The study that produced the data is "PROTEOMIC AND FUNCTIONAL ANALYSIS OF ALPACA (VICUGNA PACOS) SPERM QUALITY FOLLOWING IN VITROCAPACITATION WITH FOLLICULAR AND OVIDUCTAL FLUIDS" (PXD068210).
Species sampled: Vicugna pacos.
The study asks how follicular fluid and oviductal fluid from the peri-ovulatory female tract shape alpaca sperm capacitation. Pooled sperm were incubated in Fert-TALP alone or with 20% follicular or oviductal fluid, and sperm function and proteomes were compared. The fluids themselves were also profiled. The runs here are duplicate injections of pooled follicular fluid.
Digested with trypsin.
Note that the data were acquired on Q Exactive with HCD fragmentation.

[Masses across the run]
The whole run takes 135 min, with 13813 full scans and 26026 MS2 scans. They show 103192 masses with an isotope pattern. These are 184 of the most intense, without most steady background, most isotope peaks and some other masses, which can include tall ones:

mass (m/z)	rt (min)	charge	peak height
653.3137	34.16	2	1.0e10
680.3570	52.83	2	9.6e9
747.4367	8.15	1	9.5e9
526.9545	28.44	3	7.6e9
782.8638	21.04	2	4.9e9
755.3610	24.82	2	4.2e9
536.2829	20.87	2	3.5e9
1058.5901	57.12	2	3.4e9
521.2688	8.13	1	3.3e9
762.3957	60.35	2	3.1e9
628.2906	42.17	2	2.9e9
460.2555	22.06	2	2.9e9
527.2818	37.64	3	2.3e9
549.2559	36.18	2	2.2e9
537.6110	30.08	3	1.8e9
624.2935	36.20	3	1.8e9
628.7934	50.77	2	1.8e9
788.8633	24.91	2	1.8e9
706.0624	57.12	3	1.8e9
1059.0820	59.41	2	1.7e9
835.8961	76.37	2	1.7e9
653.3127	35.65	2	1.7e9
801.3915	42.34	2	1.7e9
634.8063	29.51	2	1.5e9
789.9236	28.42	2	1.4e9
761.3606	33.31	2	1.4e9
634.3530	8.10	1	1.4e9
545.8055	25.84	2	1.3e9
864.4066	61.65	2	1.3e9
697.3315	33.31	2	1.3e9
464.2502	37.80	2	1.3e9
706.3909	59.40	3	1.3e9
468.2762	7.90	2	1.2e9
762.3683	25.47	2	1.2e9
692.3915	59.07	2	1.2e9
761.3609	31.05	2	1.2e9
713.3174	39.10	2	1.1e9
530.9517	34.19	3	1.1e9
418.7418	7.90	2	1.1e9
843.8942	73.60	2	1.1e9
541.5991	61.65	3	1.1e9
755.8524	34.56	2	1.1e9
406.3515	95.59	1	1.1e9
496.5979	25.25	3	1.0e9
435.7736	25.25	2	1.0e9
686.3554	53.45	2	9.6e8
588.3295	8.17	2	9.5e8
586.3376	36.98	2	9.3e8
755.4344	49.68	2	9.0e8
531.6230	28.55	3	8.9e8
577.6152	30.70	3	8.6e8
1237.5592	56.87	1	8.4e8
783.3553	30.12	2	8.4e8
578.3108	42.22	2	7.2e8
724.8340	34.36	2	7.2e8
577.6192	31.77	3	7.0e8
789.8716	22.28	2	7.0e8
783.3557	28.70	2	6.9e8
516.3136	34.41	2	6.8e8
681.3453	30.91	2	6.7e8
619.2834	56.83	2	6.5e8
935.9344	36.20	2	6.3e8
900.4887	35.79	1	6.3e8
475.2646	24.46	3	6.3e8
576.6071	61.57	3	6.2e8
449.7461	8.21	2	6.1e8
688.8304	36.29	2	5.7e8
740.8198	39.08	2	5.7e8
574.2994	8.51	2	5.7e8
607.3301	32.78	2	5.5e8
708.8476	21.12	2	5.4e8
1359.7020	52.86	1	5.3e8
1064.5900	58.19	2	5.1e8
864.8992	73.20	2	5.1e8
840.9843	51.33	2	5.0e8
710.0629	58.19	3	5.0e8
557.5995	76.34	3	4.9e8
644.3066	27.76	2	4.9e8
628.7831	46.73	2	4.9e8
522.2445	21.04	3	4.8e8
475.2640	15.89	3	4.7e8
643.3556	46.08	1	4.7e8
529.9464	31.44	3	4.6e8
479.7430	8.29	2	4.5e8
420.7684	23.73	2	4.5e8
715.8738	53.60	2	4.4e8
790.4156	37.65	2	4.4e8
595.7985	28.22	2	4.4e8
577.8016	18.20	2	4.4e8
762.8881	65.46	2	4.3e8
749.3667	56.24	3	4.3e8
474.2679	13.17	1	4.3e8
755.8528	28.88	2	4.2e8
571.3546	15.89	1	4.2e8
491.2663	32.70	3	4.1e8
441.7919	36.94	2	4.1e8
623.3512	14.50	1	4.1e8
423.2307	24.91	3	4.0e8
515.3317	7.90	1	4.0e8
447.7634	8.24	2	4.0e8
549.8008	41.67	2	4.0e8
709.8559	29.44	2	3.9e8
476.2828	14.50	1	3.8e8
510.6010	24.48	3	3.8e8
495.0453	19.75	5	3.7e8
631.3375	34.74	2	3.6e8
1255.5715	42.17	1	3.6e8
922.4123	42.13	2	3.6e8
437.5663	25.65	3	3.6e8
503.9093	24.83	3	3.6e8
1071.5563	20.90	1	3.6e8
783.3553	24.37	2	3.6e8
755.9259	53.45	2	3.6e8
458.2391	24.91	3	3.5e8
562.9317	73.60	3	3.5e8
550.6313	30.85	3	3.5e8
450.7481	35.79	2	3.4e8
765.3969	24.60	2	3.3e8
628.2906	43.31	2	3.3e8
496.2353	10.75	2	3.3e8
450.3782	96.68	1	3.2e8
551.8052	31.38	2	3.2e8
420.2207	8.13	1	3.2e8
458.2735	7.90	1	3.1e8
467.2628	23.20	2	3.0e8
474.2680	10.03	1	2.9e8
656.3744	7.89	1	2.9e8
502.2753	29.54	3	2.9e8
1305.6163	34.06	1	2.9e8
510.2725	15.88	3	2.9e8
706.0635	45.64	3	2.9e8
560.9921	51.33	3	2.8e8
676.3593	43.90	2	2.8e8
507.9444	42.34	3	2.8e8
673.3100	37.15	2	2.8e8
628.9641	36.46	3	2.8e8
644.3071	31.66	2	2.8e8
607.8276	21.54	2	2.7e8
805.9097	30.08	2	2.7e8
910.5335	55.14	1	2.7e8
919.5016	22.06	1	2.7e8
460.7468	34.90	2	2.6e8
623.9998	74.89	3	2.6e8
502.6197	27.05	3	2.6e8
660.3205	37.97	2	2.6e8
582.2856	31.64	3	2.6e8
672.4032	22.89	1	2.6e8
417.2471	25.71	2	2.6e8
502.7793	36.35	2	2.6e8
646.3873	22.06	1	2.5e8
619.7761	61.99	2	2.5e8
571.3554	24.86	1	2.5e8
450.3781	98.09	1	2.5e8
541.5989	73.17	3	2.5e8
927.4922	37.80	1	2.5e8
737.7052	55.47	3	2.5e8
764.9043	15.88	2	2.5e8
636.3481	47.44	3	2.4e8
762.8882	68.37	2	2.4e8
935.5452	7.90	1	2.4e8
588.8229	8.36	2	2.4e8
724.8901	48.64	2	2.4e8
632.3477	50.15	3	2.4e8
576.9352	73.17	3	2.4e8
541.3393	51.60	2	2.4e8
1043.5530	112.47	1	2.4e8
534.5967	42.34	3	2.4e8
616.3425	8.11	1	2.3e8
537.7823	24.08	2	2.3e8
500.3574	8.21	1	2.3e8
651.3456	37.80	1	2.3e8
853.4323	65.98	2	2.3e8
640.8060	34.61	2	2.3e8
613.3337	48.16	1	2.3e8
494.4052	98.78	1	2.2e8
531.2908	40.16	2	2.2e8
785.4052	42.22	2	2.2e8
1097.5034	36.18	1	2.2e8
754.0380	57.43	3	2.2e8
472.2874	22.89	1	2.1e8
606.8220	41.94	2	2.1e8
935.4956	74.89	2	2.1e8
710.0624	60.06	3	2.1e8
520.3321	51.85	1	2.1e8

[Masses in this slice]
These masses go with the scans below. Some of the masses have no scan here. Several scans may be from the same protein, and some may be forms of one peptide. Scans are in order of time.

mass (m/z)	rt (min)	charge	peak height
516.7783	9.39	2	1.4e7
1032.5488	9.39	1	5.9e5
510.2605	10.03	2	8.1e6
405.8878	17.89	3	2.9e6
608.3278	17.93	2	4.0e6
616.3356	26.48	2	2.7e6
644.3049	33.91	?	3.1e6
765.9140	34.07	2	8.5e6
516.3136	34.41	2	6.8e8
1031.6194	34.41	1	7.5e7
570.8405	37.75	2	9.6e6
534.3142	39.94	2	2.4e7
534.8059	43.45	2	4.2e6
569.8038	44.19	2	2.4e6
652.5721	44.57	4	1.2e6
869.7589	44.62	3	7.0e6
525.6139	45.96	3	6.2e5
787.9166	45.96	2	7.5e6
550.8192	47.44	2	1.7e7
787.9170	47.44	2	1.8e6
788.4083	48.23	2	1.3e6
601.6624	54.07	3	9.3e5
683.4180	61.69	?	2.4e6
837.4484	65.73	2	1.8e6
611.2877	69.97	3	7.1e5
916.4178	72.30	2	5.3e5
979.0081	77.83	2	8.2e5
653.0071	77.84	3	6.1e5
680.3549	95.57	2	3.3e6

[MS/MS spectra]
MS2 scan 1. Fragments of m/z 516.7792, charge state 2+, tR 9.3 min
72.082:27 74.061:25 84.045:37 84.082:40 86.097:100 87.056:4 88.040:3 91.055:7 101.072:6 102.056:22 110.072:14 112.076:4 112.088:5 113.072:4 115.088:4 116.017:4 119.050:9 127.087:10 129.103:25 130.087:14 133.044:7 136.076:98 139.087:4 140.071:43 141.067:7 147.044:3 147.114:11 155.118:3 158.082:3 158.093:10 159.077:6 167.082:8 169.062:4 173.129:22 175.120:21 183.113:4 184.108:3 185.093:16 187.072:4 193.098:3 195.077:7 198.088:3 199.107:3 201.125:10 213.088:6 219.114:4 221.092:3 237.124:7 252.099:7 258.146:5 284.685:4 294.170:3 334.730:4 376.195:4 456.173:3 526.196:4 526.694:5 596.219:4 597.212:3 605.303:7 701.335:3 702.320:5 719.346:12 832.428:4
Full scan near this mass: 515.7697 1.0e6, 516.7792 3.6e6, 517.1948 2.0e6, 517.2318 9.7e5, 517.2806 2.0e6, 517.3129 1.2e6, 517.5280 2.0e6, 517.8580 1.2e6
Fragment matches:
mz,ion
175.12,y1
376.20,y3
605.30,y5
719.35,y6
832.43,y7
201.13,b2
158.09,y1-NH3
701.34,y6-H2O
702.32,y6-NH3
183.11,b2-H2O
173.13,a2
74.06,imm T
84.05,imm Q-NH3
86.10,imm L/I
87.06,imm N
101.07,imm Q
112.09,imm R-NH3
Assignment: LSINTQNSR (confidence 0.90)
From: Complement C3 (C3, A0A6I9IV73)

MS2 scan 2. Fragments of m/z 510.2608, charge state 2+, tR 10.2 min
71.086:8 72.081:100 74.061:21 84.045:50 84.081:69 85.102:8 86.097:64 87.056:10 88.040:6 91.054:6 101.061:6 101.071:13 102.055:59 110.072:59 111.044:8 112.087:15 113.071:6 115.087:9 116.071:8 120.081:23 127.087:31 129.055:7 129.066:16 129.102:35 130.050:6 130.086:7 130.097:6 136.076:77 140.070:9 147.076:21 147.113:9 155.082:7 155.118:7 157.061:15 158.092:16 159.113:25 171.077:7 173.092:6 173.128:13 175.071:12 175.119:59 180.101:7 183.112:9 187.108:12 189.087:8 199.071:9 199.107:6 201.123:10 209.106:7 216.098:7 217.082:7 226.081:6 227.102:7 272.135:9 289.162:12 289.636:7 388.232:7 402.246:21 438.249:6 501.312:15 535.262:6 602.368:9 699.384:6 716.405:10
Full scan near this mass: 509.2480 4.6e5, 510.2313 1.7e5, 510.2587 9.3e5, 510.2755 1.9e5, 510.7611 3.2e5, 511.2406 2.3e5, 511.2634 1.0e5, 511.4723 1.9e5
Fragment matches:
mz,ion
175.12,y1
289.16,y2
402.25,y3
501.31,y4
602.37,y5
716.41,y6
175.07,b2
158.09,y1-NH3
272.14,y2-NH3
699.38,y6-NH3
157.06,b2-H2O
147.08,a2
72.08,imm V
74.06,imm T
84.05,imm E-H2O
86.10,imm L/I
87.06,imm N
102.06,imm E
112.09,imm R-NH3
Assignment: SSENTVLNR (confidence 0.99)
From: Complement C3 (C3, A0A6I9IV73)

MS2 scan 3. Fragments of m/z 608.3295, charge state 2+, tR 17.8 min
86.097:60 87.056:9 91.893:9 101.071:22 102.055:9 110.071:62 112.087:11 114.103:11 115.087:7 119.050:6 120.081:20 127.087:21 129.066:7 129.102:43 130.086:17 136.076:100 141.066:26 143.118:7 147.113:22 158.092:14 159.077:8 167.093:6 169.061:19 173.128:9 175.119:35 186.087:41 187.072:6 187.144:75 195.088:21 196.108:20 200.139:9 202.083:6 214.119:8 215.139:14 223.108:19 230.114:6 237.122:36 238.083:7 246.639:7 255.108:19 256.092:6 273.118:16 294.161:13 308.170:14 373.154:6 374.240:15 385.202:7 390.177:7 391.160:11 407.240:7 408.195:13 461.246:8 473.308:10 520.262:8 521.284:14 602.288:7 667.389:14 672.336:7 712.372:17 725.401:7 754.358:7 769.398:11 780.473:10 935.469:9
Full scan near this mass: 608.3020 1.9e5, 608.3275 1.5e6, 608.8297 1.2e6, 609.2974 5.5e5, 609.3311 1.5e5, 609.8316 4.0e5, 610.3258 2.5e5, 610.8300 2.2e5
Fragment matches:
mz,ion
147.11,y1
374.24,y3
473.31,y4
667.39,y6
780.47,y7
186.09,b2
273.12,b3
129.10,y1-H2O
130.09,y1-NH3
169.06,b2-NH3
255.11,b3-H2O
256.09,b3-NH3
158.09,a2
308.17,int LGH
407.24,int LGHV
86.10,imm L/I
87.06,imm N
110.07,imm H
136.08,imm Y
Assignment: ANSYLGHVNIK (confidence 0.99)
From: Complement C3 (C3, A0A6I9IV73)

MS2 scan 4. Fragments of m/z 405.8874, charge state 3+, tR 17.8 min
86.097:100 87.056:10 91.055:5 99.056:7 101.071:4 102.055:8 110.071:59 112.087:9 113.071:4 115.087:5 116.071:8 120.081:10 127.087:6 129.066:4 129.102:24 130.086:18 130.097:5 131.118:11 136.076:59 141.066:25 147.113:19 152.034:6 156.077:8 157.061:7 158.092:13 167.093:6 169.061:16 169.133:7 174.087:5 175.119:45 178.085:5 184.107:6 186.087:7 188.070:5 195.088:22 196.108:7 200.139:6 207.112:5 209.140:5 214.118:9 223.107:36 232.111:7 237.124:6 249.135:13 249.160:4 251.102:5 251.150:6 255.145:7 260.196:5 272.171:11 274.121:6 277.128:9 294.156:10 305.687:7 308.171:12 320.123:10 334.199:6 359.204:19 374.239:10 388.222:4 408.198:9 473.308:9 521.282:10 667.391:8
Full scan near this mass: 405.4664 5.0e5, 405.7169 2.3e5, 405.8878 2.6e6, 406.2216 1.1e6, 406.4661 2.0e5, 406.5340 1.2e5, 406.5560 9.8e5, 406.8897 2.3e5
The same neutral mass as scan 3, at another charge and at about the same time. The peaks in common include that scan's b2, y1, y3, y4 and y6.
Fragment matches:
mz,ion
147.11,y1
260.20,y2
374.24,y3
473.31,y4
305.69,y5 2+
667.39,y6
334.20,y6 2+
186.09,b2
129.10,y1-H2O
130.09,y1-NH3
169.06,b2-NH3
158.09,a2
167.09,int GH-CO
195.09,int GH
214.12,int VN
223.11,int SY-CO
251.10,int SY
294.16,int GHV
308.17,int LGH
408.20,int GHVN
86.10,imm L/I
87.06,imm N
110.07,imm H
136.08,imm Y
Assignment: ANSYLGHVNIK (confidence 0.99)
From: Complement C3 (C3, A0A6I9IV73)

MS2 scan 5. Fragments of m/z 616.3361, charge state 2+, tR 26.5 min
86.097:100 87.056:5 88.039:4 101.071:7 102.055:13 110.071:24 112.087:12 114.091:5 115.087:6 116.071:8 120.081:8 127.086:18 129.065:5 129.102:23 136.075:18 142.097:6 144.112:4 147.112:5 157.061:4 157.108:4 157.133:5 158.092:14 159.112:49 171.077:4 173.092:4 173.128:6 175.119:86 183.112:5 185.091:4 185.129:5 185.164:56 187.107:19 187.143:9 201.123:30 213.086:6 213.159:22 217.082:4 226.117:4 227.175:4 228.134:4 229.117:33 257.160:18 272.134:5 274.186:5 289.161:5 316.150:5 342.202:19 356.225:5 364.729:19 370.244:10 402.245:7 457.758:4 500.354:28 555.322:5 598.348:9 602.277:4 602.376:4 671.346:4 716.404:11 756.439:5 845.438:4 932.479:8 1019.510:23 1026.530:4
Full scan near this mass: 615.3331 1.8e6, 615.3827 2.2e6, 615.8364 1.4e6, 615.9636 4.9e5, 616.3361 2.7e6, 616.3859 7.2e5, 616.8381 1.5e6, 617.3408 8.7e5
Relative to scan 2, this peptide measures about 212.15 Da heavier. Recurring here: that scan's y1, y2, y3 and y6.
Fragment matches:
mz,ion
175.12,y1
289.16,y2
402.25,y3
716.40,y6
845.44,y7
932.48,y8
1019.51,y9
213.16,b2
157.11,y1-H2O
158.09,y1-NH3
272.13,y2-NH3
185.16,a2
86.10,imm L/I
87.06,imm N
102.06,imm E
112.09,imm R-NH3
Assignment: VLSSENTVLNR (confidence 0.99)
From: Complement C3 (C3, A0A6I9IV73)

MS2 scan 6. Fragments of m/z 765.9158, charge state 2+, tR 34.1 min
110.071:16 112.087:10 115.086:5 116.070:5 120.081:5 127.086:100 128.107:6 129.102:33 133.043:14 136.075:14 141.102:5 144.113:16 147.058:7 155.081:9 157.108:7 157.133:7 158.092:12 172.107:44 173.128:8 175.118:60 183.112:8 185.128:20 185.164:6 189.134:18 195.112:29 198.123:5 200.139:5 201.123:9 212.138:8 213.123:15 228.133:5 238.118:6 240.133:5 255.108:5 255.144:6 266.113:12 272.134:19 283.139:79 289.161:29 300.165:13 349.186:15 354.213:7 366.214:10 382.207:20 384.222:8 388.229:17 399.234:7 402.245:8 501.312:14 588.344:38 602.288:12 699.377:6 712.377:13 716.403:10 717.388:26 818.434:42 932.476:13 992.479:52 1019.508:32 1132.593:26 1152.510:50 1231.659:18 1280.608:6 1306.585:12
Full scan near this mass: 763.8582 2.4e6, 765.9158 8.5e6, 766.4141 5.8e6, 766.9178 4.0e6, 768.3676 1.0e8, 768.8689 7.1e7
Compared with scan 5, the neutral mass is about 299.16 Da heavier. Shared peaks include scan 5's y1, y2, y3, y6, y8 and y9.
Fragment matches:
mz,ion
175.12,y1
289.16,y2
402.25,y3
501.31,y4
716.40,y6
932.48,y8
1019.51,y9
1132.59,y10
1231.66,y11
172.11,b1
300.17,b2
399.23,b3
157.11,y1-H2O
158.09,y1-NH3
272.13,y2-NH3
699.38,y6-NH3
283.14,b2-NH3
382.21,b3-NH3
144.11,a1
112.09,imm R-NH3
Assignment: (+43.01)-KQVLSSENTVLNR (confidence 0.60) / K(+43.01)QVLSSENTVLNR (confidence 0.25)
Too few site-determining ions to place the modification firmly.
From: Complement C3 (C3, A0A6I9IV73)

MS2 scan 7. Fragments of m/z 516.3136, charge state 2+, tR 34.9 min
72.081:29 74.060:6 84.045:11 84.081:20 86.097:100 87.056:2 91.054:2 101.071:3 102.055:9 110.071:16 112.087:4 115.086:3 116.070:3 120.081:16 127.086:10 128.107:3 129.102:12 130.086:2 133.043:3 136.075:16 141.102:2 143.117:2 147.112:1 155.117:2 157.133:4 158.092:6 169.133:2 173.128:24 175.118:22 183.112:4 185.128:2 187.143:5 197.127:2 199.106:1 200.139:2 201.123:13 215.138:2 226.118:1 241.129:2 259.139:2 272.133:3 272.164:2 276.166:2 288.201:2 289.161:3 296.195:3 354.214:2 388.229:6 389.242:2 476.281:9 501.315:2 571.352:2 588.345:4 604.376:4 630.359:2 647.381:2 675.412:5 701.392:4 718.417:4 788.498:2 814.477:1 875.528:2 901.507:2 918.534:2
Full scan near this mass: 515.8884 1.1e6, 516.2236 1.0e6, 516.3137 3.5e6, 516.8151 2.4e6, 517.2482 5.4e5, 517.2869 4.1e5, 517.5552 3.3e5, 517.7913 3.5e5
Fragment matches:
mz,ion
175.12,y1
276.17,y2
476.28,y4
647.38,y5
718.42,y6
918.53,y8
201.12,b2
158.09,y1-NH3
259.14,y2-NH3
630.36,y5-NH3
701.39,y6-NH3
814.48,y7-NH3
901.51,y8-NH3
183.11,b2-H2O
296.20,b3-H2O
173.13,a2
157.13,int LA-CO
185.13,int LA
187.14,int LT-CO
197.13,int LT-H2O
215.14,int LT
74.06,imm T
86.10,imm L/I
112.09,imm R-NH3
Assignment: ISLAK(+43.01)SLTR (confidence 0.90)
From: Complement C3 (C3, A0A6I9IV73)

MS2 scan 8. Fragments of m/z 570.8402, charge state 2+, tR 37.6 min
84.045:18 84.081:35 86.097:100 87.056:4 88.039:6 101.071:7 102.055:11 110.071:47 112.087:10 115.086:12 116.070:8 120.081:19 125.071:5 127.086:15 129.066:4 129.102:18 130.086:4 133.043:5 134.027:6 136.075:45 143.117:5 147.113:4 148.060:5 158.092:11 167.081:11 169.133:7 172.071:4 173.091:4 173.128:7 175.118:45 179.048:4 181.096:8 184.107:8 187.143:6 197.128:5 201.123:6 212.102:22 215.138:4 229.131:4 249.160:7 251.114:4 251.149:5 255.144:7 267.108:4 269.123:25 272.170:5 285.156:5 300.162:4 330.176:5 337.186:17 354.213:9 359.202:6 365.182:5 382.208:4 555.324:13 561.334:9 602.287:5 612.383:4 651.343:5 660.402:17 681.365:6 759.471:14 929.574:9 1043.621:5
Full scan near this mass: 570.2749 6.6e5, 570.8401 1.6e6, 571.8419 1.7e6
Fragment matches:
mz,ion
175.12,y1
561.33,y5
660.40,y6
759.47,y7
929.57,y9
1043.62,y10
212.10,b2
269.12,b3
382.21,b4
158.09,y1-NH3
229.13,y2-NH3
330.18,y3-NH3
251.11,b3-H2O
365.18,b4-NH3
184.11,a2
354.21,a4
285.16,int NGL
86.10,imm L/I
87.06,imm N
112.09,imm R-NH3
Assignment: PNGLVVTITAR (confidence 0.99)
From: Complement C3 (C3, A0A6I9IV73)

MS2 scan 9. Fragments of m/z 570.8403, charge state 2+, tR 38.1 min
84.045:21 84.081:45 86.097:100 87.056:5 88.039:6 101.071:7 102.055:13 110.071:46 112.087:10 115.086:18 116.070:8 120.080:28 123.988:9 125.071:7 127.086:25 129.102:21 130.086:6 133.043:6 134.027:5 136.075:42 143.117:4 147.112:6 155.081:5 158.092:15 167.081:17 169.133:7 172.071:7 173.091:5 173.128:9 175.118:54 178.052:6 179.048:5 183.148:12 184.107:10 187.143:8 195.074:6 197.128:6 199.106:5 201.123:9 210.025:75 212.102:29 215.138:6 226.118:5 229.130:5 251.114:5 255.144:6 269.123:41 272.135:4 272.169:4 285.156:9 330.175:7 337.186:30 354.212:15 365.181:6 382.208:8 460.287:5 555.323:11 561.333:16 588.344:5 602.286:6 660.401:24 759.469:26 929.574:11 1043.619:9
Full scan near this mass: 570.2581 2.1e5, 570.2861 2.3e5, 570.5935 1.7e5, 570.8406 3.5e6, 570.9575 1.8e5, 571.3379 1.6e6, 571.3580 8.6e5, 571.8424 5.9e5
Same precursor as scan 8. Shared peaks include that scan's b3, b4, y1, y5, y6, y7, y9 and y10.
Fragment matches:
mz,ion
175.12,y1
460.29,y4
561.33,y5
660.40,y6
759.47,y7
929.57,y9
1043.62,y10
212.10,b2
269.12,b3
382.21,b4
158.09,y1-NH3
229.13,y2-NH3
330.18,y3-NH3
195.07,b2-NH3
251.11,b3-H2O
365.18,b4-NH3
184.11,a2
354.21,a4
285.16,int NGL
86.10,imm L/I
87.06,imm N
112.09,imm R-NH3
Assignment: PNGLVVTITAR (confidence 0.99)
From: Complement C3 (C3, A0A6I9IV73)

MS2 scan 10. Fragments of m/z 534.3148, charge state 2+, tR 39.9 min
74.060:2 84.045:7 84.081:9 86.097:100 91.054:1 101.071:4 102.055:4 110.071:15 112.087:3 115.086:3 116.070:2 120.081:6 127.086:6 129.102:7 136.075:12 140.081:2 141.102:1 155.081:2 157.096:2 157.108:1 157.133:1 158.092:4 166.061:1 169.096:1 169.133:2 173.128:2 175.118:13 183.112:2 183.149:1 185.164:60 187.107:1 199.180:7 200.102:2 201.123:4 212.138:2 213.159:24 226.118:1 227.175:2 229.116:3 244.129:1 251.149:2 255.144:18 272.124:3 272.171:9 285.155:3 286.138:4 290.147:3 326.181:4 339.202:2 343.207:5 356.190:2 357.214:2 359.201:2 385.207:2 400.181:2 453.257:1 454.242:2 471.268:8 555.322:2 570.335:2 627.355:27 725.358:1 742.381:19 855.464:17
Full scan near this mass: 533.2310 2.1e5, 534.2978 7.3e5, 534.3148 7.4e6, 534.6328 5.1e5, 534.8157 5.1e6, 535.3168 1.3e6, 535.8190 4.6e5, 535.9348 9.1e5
Fragment matches:
mz,ion
175.12,y1
272.17,y2
343.21,y3
471.27,y4
570.34,y5
627.36,y6
742.38,y7
855.46,y8
213.16,b2
157.11,y1-H2O
158.09,y1-NH3
255.14,y2-NH3
326.18,y3-NH3
453.26,y4-H2O
454.24,y4-NH3
725.36,y7-NH3
185.16,a2
129.10,int GV-CO
141.10,int AP-CO
157.10,int GV
169.10,int AP
199.18,int LL-CO
200.10,int QA
201.12,int LD-CO
227.18,int LL
229.12,int LD
272.12,int DGV
285.16,int GVQ
286.14,int LDG
356.19,int GVQA
385.21,int LDGV
400.18,int DGVQ
84.05,imm Q-NH3
86.10,imm L/I
101.07,imm Q
112.09,imm R-NH3
Assignment: VLLDGVQAPR (confidence 0.99)
From: Complement C3 (C3, A0A6I9IV73)

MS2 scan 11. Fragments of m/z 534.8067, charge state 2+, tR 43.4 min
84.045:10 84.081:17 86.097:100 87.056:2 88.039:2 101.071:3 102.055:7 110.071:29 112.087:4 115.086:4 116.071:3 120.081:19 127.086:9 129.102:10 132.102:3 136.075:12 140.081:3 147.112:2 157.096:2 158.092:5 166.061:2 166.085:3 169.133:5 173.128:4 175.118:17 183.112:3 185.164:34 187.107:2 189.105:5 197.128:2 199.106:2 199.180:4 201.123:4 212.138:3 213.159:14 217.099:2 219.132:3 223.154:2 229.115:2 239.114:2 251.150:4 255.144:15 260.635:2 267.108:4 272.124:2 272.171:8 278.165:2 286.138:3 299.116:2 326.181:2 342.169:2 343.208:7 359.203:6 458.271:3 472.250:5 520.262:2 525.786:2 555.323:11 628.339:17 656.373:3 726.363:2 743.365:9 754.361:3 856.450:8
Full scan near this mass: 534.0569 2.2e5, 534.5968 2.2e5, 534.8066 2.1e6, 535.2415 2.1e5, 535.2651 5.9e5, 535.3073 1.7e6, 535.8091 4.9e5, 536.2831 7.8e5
Against scan 10, the neutral mass is about 0.98 Da heavier. The peaks in common include that scan's b2, y1, y2 and y3. Shifted by that mass: scan 10's y4 to 472.25, y6 to 628.34, y7 to 743.37, y8 to 856.45.
Fragment matches:
mz,ion
175.12,y1
272.17,y2
343.21,y3
472.25,y4
628.34,y6
743.37,y7
856.45,y8
213.16,b2
158.09,y1-NH3
255.14,y2-NH3
326.18,y3-NH3
185.16,a2
129.10,int GV-CO
157.10,int GV
201.12,int LD-CO
229.12,int LD
272.12,int DGV
286.14,int LDG
86.10,imm L/I
88.04,imm D
112.09,imm R-NH3
Assignment: VLLDGVQ(+0.98)APR (confidence 0.99)
From: Complement C3 (C3, A0A6I9IV73)

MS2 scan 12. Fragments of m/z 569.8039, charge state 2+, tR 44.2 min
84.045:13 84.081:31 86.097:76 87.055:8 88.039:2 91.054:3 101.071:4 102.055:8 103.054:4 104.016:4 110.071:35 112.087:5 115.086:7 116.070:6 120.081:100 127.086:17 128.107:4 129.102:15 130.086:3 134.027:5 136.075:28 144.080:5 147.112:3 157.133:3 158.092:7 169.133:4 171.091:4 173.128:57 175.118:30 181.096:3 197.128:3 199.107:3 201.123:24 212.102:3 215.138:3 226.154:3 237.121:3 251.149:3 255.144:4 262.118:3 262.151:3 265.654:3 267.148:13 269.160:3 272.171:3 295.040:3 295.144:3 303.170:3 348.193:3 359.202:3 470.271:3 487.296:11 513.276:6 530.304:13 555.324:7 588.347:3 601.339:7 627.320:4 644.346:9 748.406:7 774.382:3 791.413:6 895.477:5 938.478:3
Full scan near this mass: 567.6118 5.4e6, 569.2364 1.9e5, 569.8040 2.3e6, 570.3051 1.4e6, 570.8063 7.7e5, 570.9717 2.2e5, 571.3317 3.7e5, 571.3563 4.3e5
Fragment matches:
mz,ion
175.12,y1
262.15,y2
530.30,y4
265.65,y4 2+
644.35,y5
791.41,y6
938.48,y7
201.12,b2
348.19,b3
158.09,y1-NH3
513.28,y4-NH3
627.32,y5-NH3
774.38,y6-NH3
173.13,a2
212.10,int NP
262.12,int FN
267.15,int FF-CO
269.16,int PK(+43.01)
295.14,int FF
86.10,imm L/I
87.06,imm N
112.09,imm R-NH3
120.08,imm F
Assignment: SLFFNPK(+43.01)SR (confidence 0.90)
From: Clusterin (CLU, A0A6I9I5V7)

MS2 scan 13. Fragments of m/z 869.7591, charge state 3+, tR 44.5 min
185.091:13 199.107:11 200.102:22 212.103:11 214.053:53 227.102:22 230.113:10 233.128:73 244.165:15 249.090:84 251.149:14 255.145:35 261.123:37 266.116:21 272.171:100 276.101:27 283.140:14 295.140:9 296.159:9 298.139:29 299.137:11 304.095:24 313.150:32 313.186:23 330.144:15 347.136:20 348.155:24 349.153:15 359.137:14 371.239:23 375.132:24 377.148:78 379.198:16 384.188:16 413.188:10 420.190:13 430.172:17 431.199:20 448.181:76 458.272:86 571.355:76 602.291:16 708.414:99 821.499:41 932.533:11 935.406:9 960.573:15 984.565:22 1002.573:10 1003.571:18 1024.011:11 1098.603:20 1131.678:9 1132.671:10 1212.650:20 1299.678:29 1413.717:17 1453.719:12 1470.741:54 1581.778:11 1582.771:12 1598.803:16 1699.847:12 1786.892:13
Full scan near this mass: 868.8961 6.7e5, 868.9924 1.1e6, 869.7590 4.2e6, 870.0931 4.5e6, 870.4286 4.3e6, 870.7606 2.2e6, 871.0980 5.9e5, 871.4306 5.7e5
Fragment matches:
mz,ion
272.17,y2
371.24,y3
458.27,y4
571.36,y5
708.41,y6
821.50,y7
984.57,y8
1098.60,y9
1212.65,y10
1299.68,y11
1413.72,y12
1470.74,y13
1598.80,y14
1699.85,y15
1786.89,y16
1024.01,y18 2+
249.09,b2
377.15,b3
448.18,b4
255.15,y2-NH3
1453.72,y13-NH3
1581.78,y14-NH3
185.09,b2-CH4SO
313.15,b3-CH4SO
359.14,b3-H2O
384.19,b4-CH4SO
430.17,b4-H2O
349.15,a3
420.19,a4
200.10,int QA
212.10,int TQ-H2O
230.11,int TQ
233.13,int PY-CO
251.15,int LH
261.12,int PY
276.10,int M(+15.99)Q
313.19,int QAL
330.14,int PYS-H2O
347.14,int M(+15.99)QA
348.16,int PYS
1582.77,y14-NH3 13C
Assignment: TM(+15.99)QALPYSTQGNSNNYLHLSVPR (confidence 0.99)
From: Complement C3 (C3, A0A6I9IV73)

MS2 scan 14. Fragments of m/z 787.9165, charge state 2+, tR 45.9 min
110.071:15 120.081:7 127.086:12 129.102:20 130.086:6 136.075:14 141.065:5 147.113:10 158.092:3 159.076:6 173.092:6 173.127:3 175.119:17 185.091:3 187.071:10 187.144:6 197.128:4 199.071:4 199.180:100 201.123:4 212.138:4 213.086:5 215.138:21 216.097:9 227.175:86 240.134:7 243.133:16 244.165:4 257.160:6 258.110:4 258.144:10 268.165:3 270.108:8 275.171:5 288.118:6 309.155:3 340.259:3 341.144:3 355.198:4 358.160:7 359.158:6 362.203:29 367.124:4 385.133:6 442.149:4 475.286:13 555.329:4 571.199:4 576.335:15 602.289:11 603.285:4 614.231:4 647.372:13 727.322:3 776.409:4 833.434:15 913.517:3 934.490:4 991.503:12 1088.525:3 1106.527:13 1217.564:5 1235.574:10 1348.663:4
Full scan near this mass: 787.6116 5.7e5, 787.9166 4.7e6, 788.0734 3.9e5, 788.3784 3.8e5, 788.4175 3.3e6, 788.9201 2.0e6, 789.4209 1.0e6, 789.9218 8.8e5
Fragment matches:
mz,ion
147.11,y1
275.17,y2
362.20,y3
475.29,y4
576.34,y5
647.37,y6
776.41,y7
833.43,y8
934.49,y9
991.50,y10
1106.53,y11
1235.57,y12
1348.66,y13
227.18,b2
340.26,b3
129.10,y1-H2O
130.09,y1-NH3
257.16,y2-H2O
258.14,y2-NH3
1088.53,y11-H2O
1217.56,y12-H2O
199.18,a2
141.07,int GT-H2O
159.08,int GT
173.09,int AT
173.13,int LS-CO
187.07,int GE
187.14,int TL-CO
197.13,int TL-H2O
201.12,int LS
215.14,int TL
216.10,int SQ
243.13,int IE
258.11,int GEA
270.11,int TGE-H2O
288.12,int TGE
358.16,int IED
359.16,int TGEA
Assignment: ILIEDGTGEATLSQK (confidence 0.99)
From: Complement C3 (C3, A0A6I9IV73)

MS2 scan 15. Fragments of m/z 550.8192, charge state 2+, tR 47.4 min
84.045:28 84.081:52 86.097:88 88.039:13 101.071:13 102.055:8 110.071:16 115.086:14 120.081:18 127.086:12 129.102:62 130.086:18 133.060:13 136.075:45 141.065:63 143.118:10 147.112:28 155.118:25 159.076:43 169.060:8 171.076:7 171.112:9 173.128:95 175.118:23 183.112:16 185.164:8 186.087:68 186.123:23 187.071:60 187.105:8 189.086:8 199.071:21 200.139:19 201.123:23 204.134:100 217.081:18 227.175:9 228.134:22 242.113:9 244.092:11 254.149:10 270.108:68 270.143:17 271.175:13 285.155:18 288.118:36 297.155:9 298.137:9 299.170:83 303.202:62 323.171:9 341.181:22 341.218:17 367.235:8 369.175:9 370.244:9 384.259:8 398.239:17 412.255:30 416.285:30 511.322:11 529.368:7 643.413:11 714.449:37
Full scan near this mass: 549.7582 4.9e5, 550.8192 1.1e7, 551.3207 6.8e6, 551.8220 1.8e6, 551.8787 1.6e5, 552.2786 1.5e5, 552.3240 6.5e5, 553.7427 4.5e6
Fragment matches:
mz,ion
147.11,y1
204.13,y2
303.20,y3
416.29,y4
529.37,y5
643.41,y6
714.45,y7
187.07,b2
288.12,b3
129.10,y1-H2O
130.09,y1-NH3
186.12,y2-H2O
187.11,y2-NH3
169.06,b2-H2O
270.11,b3-H2O
369.18,b4-H2O
159.08,a2
285.16,int VAN
299.17,int ANI
341.22,int NIL
398.24,int VANI
412.26,int ANIL
84.08,imm K-NH3
86.10,imm L/I
88.04,imm D
Assignment: ADTVANILVGK (confidence 0.99)
From: Complement C3 (C3, A0A6I9IV73)

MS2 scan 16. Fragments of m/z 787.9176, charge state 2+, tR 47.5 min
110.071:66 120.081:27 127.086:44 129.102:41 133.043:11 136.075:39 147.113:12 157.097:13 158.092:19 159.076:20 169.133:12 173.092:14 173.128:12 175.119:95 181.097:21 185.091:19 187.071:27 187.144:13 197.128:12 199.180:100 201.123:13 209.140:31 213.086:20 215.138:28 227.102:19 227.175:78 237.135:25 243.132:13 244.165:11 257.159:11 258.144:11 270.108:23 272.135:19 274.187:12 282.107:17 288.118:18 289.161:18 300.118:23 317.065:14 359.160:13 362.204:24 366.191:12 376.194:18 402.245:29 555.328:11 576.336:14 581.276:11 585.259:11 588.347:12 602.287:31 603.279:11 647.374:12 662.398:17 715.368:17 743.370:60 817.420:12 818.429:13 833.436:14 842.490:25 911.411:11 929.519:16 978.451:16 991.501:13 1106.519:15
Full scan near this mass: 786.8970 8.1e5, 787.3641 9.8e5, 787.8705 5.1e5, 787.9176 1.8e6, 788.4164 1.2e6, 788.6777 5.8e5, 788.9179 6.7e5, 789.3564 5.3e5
Same precursor as scan 14, but 2 min later. The peaks in common include that scan's b2, y1, y3, y5, y6, y8, y10 and y11.
Fragment matches:
mz,ion
147.11,y1
362.20,y3
576.34,y5
647.37,y6
833.44,y8
991.50,y10
1106.52,y11
227.18,b2
129.10,y1-H2O
257.16,y2-H2O
258.14,y2-NH3
199.18,a2
270.11,int TGE-H2O
288.12,int TGE
Assignment: ILIEDGTGEATLSQK (confidence 0.99)
From: Complement C3 (C3, A0A6I9IV73)

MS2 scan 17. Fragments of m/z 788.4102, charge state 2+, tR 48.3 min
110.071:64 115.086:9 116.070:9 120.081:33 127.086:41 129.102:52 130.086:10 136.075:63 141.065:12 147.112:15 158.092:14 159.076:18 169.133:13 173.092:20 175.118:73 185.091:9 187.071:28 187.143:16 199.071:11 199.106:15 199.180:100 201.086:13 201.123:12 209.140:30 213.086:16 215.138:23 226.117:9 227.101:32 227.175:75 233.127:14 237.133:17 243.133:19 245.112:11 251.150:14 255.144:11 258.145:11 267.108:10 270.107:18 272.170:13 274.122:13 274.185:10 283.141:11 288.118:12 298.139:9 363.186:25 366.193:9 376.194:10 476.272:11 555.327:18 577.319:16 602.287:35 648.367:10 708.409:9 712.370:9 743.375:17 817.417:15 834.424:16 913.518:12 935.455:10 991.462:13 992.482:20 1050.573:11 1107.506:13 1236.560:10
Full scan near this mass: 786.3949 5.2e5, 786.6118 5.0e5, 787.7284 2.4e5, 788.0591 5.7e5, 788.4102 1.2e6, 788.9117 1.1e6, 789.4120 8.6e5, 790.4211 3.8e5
Relative to scan 16, the neutral mass is about 0.99 Da heavier. Shared peaks include that scan's b2 and y1. Shifted by that mass: scan 16's y3 to 363.19, y5 to 577.32, y6 to 648.37, y8 to 834.42, y10 to 992.48.
Fragment matches:
mz,ion
147.11,y1
363.19,y3
476.27,y4
577.32,y5
648.37,y6
834.42,y8
935.46,y9
992.48,y10
1107.51,y11
1236.56,y12
227.18,b2
129.10,y1-H2O
130.09,y1-NH3
258.15,y2-H2O
199.18,a2
270.11,int TGE-H2O
288.12,int TGE
Assignment: ILIEDGTGEATLSQ(+0.98)K (confidence 0.98)
From: Complement C3 (C3, A0A6I9IV73)

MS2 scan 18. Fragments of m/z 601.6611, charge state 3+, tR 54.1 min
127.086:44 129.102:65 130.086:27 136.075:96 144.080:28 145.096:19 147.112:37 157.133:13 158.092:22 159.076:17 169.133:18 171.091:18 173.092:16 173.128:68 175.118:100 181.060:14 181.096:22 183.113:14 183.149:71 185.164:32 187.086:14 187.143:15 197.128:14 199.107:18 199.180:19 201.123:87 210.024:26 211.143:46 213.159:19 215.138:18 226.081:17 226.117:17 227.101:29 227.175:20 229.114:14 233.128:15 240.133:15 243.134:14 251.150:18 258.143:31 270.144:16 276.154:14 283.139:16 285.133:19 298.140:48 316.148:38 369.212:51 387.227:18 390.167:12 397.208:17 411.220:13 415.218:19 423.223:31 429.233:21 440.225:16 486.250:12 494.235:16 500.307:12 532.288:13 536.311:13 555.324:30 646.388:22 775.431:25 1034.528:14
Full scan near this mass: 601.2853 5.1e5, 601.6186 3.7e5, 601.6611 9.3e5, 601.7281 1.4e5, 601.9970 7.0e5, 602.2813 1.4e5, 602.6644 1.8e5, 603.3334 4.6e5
Fragment matches:
mz,ion
147.11,y1
532.29,y4
1034.53,y8
159.08,b2
369.21,b4
129.10,y1-H2O
130.09,y1-NH3
136.08,imm Y
Assignment: TGIPIVTSPYQ(+0.98)IHFTK (confidence 0.55)
From: Complement C3 (C3, A0A6I9IV73), if the peptide is right

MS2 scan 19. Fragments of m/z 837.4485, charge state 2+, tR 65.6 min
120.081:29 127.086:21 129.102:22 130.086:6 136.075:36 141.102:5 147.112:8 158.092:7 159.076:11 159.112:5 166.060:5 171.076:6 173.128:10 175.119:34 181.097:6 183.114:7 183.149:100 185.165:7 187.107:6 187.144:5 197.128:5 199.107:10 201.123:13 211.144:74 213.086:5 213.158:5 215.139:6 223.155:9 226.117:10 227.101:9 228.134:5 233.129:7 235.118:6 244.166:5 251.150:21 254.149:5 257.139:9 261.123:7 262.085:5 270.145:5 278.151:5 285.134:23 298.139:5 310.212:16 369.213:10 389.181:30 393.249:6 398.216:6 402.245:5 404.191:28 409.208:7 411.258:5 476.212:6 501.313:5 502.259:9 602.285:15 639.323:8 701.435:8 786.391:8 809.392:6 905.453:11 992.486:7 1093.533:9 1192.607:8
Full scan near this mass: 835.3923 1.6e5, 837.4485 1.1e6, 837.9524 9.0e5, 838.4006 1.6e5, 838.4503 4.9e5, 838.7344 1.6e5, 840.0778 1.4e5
Fragment matches:
mz,ion
404.19,y3
905.45,y7
992.49,y8
1093.53,y9
1192.61,y10
159.08,b2
369.21,b4
254.15,b3-H2O
244.17,a3
120.08,imm F
136.08,imm Y
Assignment: TGIPIVTSPYQIHFT (confidence 0.90)
From: Complement C3 (C3, A0A6I9IV73)

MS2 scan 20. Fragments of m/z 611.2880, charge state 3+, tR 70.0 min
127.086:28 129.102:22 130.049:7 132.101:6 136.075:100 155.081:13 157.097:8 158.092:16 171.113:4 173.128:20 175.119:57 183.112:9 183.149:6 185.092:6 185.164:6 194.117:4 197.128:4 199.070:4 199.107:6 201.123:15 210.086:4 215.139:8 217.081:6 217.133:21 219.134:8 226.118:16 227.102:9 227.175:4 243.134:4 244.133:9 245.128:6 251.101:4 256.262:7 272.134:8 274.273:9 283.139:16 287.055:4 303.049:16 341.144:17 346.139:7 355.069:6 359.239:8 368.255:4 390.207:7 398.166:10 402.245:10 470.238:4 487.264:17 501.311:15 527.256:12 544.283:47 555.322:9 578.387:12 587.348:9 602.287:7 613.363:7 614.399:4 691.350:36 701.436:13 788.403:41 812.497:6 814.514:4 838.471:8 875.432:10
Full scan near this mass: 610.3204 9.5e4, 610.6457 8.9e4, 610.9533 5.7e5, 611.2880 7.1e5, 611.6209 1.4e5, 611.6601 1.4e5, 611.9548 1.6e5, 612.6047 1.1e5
Fragment matches:
mz,ion
175.12,y1
390.21,y3
487.26,y4
244.13,y4 2+
544.28,y5
691.35,y6
788.40,y7
875.43,y8
155.08,b2
283.14,b3
398.17,b4
158.09,y1-NH3
470.24,y4-NH3
527.26,y5-NH3
127.09,a2
157.10,int SP-CO
185.09,int SP
199.07,int DT-H2O
217.08,int DT
217.13,int PF-CO
226.12,int PQ
245.13,int PF
251.10,int YS
341.14,int PQD
136.08,imm Y
Assignment: GPQDTFFYSPFGPSQR as its M+1 isotope (confidence 0.99)
From: Clusterin (CLU, A0A6I9I5V7)

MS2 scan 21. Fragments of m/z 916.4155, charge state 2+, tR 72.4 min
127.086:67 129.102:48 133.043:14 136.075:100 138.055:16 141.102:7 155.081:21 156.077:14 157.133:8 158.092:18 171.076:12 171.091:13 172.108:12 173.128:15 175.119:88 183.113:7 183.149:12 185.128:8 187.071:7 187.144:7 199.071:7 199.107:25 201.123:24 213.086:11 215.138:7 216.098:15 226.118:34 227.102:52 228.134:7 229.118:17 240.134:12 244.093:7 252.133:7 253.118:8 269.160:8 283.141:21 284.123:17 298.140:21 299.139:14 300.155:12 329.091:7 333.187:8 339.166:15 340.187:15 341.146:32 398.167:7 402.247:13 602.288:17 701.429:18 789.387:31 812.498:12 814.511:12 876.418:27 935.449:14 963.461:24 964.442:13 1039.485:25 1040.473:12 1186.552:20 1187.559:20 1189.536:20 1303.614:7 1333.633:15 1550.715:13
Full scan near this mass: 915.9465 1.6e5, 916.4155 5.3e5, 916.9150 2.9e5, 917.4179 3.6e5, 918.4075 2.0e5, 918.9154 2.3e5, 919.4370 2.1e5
Fragment matches:
mz,ion
175.12,y1
789.39,y7
876.42,y8
1039.49,y9
1186.55,y10
155.08,b2
283.14,b3
398.17,b4
158.09,y1-NH3
127.09,a2
341.15,int PQD
136.08,imm Y
1187.56,y10 13C
Assignment: GPQDTFFYSPFGPSQ(+0.98)R (confidence 0.90)
From: Clusterin (CLU, A0A6I9I5V7)

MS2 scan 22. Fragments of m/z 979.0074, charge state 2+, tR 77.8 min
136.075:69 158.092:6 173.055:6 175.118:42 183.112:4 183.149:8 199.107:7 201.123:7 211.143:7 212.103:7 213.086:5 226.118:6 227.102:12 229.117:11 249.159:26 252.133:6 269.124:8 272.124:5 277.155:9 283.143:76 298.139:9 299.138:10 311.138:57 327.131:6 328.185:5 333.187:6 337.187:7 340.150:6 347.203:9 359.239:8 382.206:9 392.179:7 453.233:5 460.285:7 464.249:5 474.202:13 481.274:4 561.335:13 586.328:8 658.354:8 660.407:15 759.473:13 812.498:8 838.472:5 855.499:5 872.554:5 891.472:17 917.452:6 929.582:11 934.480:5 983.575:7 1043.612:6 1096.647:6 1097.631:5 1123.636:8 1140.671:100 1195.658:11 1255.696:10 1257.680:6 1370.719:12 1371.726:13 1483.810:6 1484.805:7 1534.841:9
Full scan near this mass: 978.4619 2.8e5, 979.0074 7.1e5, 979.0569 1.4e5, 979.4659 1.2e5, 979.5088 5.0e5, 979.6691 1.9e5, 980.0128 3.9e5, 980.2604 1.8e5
Relative to scan 9, the neutral mass is about 816.33 Da heavier. Recurring here: that scan's y1, y4, y5, y6, y7, y9 and y10.
Fragment matches:
mz,ion
175.12,y1
347.20,y3
460.29,y4
561.34,y5
660.41,y6
759.47,y7
872.55,y8
929.58,y9
1043.61,y10
1140.67,y11
1255.70,y12
1370.72,y13
1483.81,y14
311.14,b2
474.20,b3
158.09,y1-NH3
1123.64,y11-NH3
283.14,a2
183.11,int VT-H2O
201.12,int VT
212.10,int PN
213.09,int DP
229.12,int ID
249.16,int YI-CO
269.12,int PNG
277.16,int YI
299.14,int YY-CO
327.13,int YY
382.21,int PNGL
392.18,int YID
481.27,int PNGLV
136.08,imm Y
1371.73,y13 13C
1484.81,y14 13C
Assignment: FYYIDDPNGLVVTITAR (confidence 0.99)
From: Complement C3 (C3, A0A6I9IV73)

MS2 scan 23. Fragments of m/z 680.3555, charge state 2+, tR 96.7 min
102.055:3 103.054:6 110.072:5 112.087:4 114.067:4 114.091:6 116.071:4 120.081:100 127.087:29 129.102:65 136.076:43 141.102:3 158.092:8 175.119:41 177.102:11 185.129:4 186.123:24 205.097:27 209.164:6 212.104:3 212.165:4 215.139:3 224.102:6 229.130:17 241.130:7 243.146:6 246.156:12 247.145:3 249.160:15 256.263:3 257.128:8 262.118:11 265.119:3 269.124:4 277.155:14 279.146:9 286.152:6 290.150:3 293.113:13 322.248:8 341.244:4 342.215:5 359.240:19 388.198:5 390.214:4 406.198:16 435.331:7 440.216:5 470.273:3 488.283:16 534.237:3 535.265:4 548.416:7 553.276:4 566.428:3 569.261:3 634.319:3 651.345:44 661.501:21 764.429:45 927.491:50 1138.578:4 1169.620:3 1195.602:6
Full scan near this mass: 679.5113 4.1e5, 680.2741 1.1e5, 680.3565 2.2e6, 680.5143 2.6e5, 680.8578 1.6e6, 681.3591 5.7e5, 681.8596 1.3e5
Fragment matches: no ion series assigned
Assignment: unknown

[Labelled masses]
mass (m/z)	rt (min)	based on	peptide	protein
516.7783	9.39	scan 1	LSINTQNSR	Complement C3 (A0A6I9IV73)
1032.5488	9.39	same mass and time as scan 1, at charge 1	LSINTQNSR	Complement C3 (A0A6I9IV73)
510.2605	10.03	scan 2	SSENTVLNR	Complement C3 (A0A6I9IV73)
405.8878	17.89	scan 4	ANSYLGHVNIK	Complement C3 (A0A6I9IV73)
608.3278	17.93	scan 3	ANSYLGHVNIK	Complement C3 (A0A6I9IV73)
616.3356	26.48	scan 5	VLSSENTVLNR	Complement C3 (A0A6I9IV73)
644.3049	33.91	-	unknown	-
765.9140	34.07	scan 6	(+43.01)-KQVLSSENTVLNR (site uncertain)	Complement C3 (A0A6I9IV73)
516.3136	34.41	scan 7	ISLAK(+43.01)SLTR	Complement C3 (A0A6I9IV73)
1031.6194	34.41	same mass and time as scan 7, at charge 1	ISLAK(+43.01)SLTR	Complement C3 (A0A6I9IV73)
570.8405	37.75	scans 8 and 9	PNGLVVTITAR	Complement C3 (A0A6I9IV73)
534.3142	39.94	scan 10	VLLDGVQAPR	Complement C3 (A0A6I9IV73)
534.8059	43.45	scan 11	VLLDGVQ(+0.98)APR	Complement C3 (A0A6I9IV73)
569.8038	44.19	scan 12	SLFFNPK(+43.01)SR	CLU
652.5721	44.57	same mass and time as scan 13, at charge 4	TM(+15.99)QALPYSTQGNSNNYLHLSVPR	Complement C3 (A0A6I9IV73)
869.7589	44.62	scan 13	TM(+15.99)QALPYSTQGNSNNYLHLSVPR	Complement C3 (A0A6I9IV73)
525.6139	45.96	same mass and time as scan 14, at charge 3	ILIEDGTGEATLSQK	Complement C3 (A0A6I9IV73)
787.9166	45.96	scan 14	ILIEDGTGEATLSQK	Complement C3 (A0A6I9IV73)
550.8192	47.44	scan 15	ADTVANILVGK	Complement C3 (A0A6I9IV73)
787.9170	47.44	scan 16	ILIEDGTGEATLSQK	Complement C3 (A0A6I9IV73)
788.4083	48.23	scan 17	ILIEDGTGEATLSQ(+0.98)K	Complement C3 (A0A6I9IV73)
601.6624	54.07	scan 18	TGIPIVTSPYQ(+0.98)IHFTK (uncertain)	Complement C3 (A0A6I9IV73), if the peptide is right
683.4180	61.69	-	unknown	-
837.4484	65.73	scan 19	TGIPIVTSPYQIHFT	Complement C3 (A0A6I9IV73)
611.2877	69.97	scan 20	GPQDTFFYSPFGPSQR as its M+1 isotope	CLU
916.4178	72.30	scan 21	GPQDTFFYSPFGPSQ(+0.98)R	CLU
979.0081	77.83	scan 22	FYYIDDPNGLVVTITAR	Complement C3 (A0A6I9IV73)
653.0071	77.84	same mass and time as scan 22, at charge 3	FYYIDDPNGLVVTITAR	Complement C3 (A0A6I9IV73)
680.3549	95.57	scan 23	unknown	-

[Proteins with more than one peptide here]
- Scans 1, 2, 3, 4, 5, 6, 7, 8, 9, 10, 11, 13, 14, 15, 16, 17, 19 and 22: 13 peptides of Complement C3 (C3, A0A6I9IV73). These scans cover residues 66-89, 240-256, 280-324, 346-360, 410-418 and 441-463 of its 1664 residues. Scan 18 may belong here too.
- Scans 12, 20 and 21: 2 peptides of Clusterin (CLU, A0A6I9I5V7). These scans cover residues 198-213 and 215-223 of its 445 residues.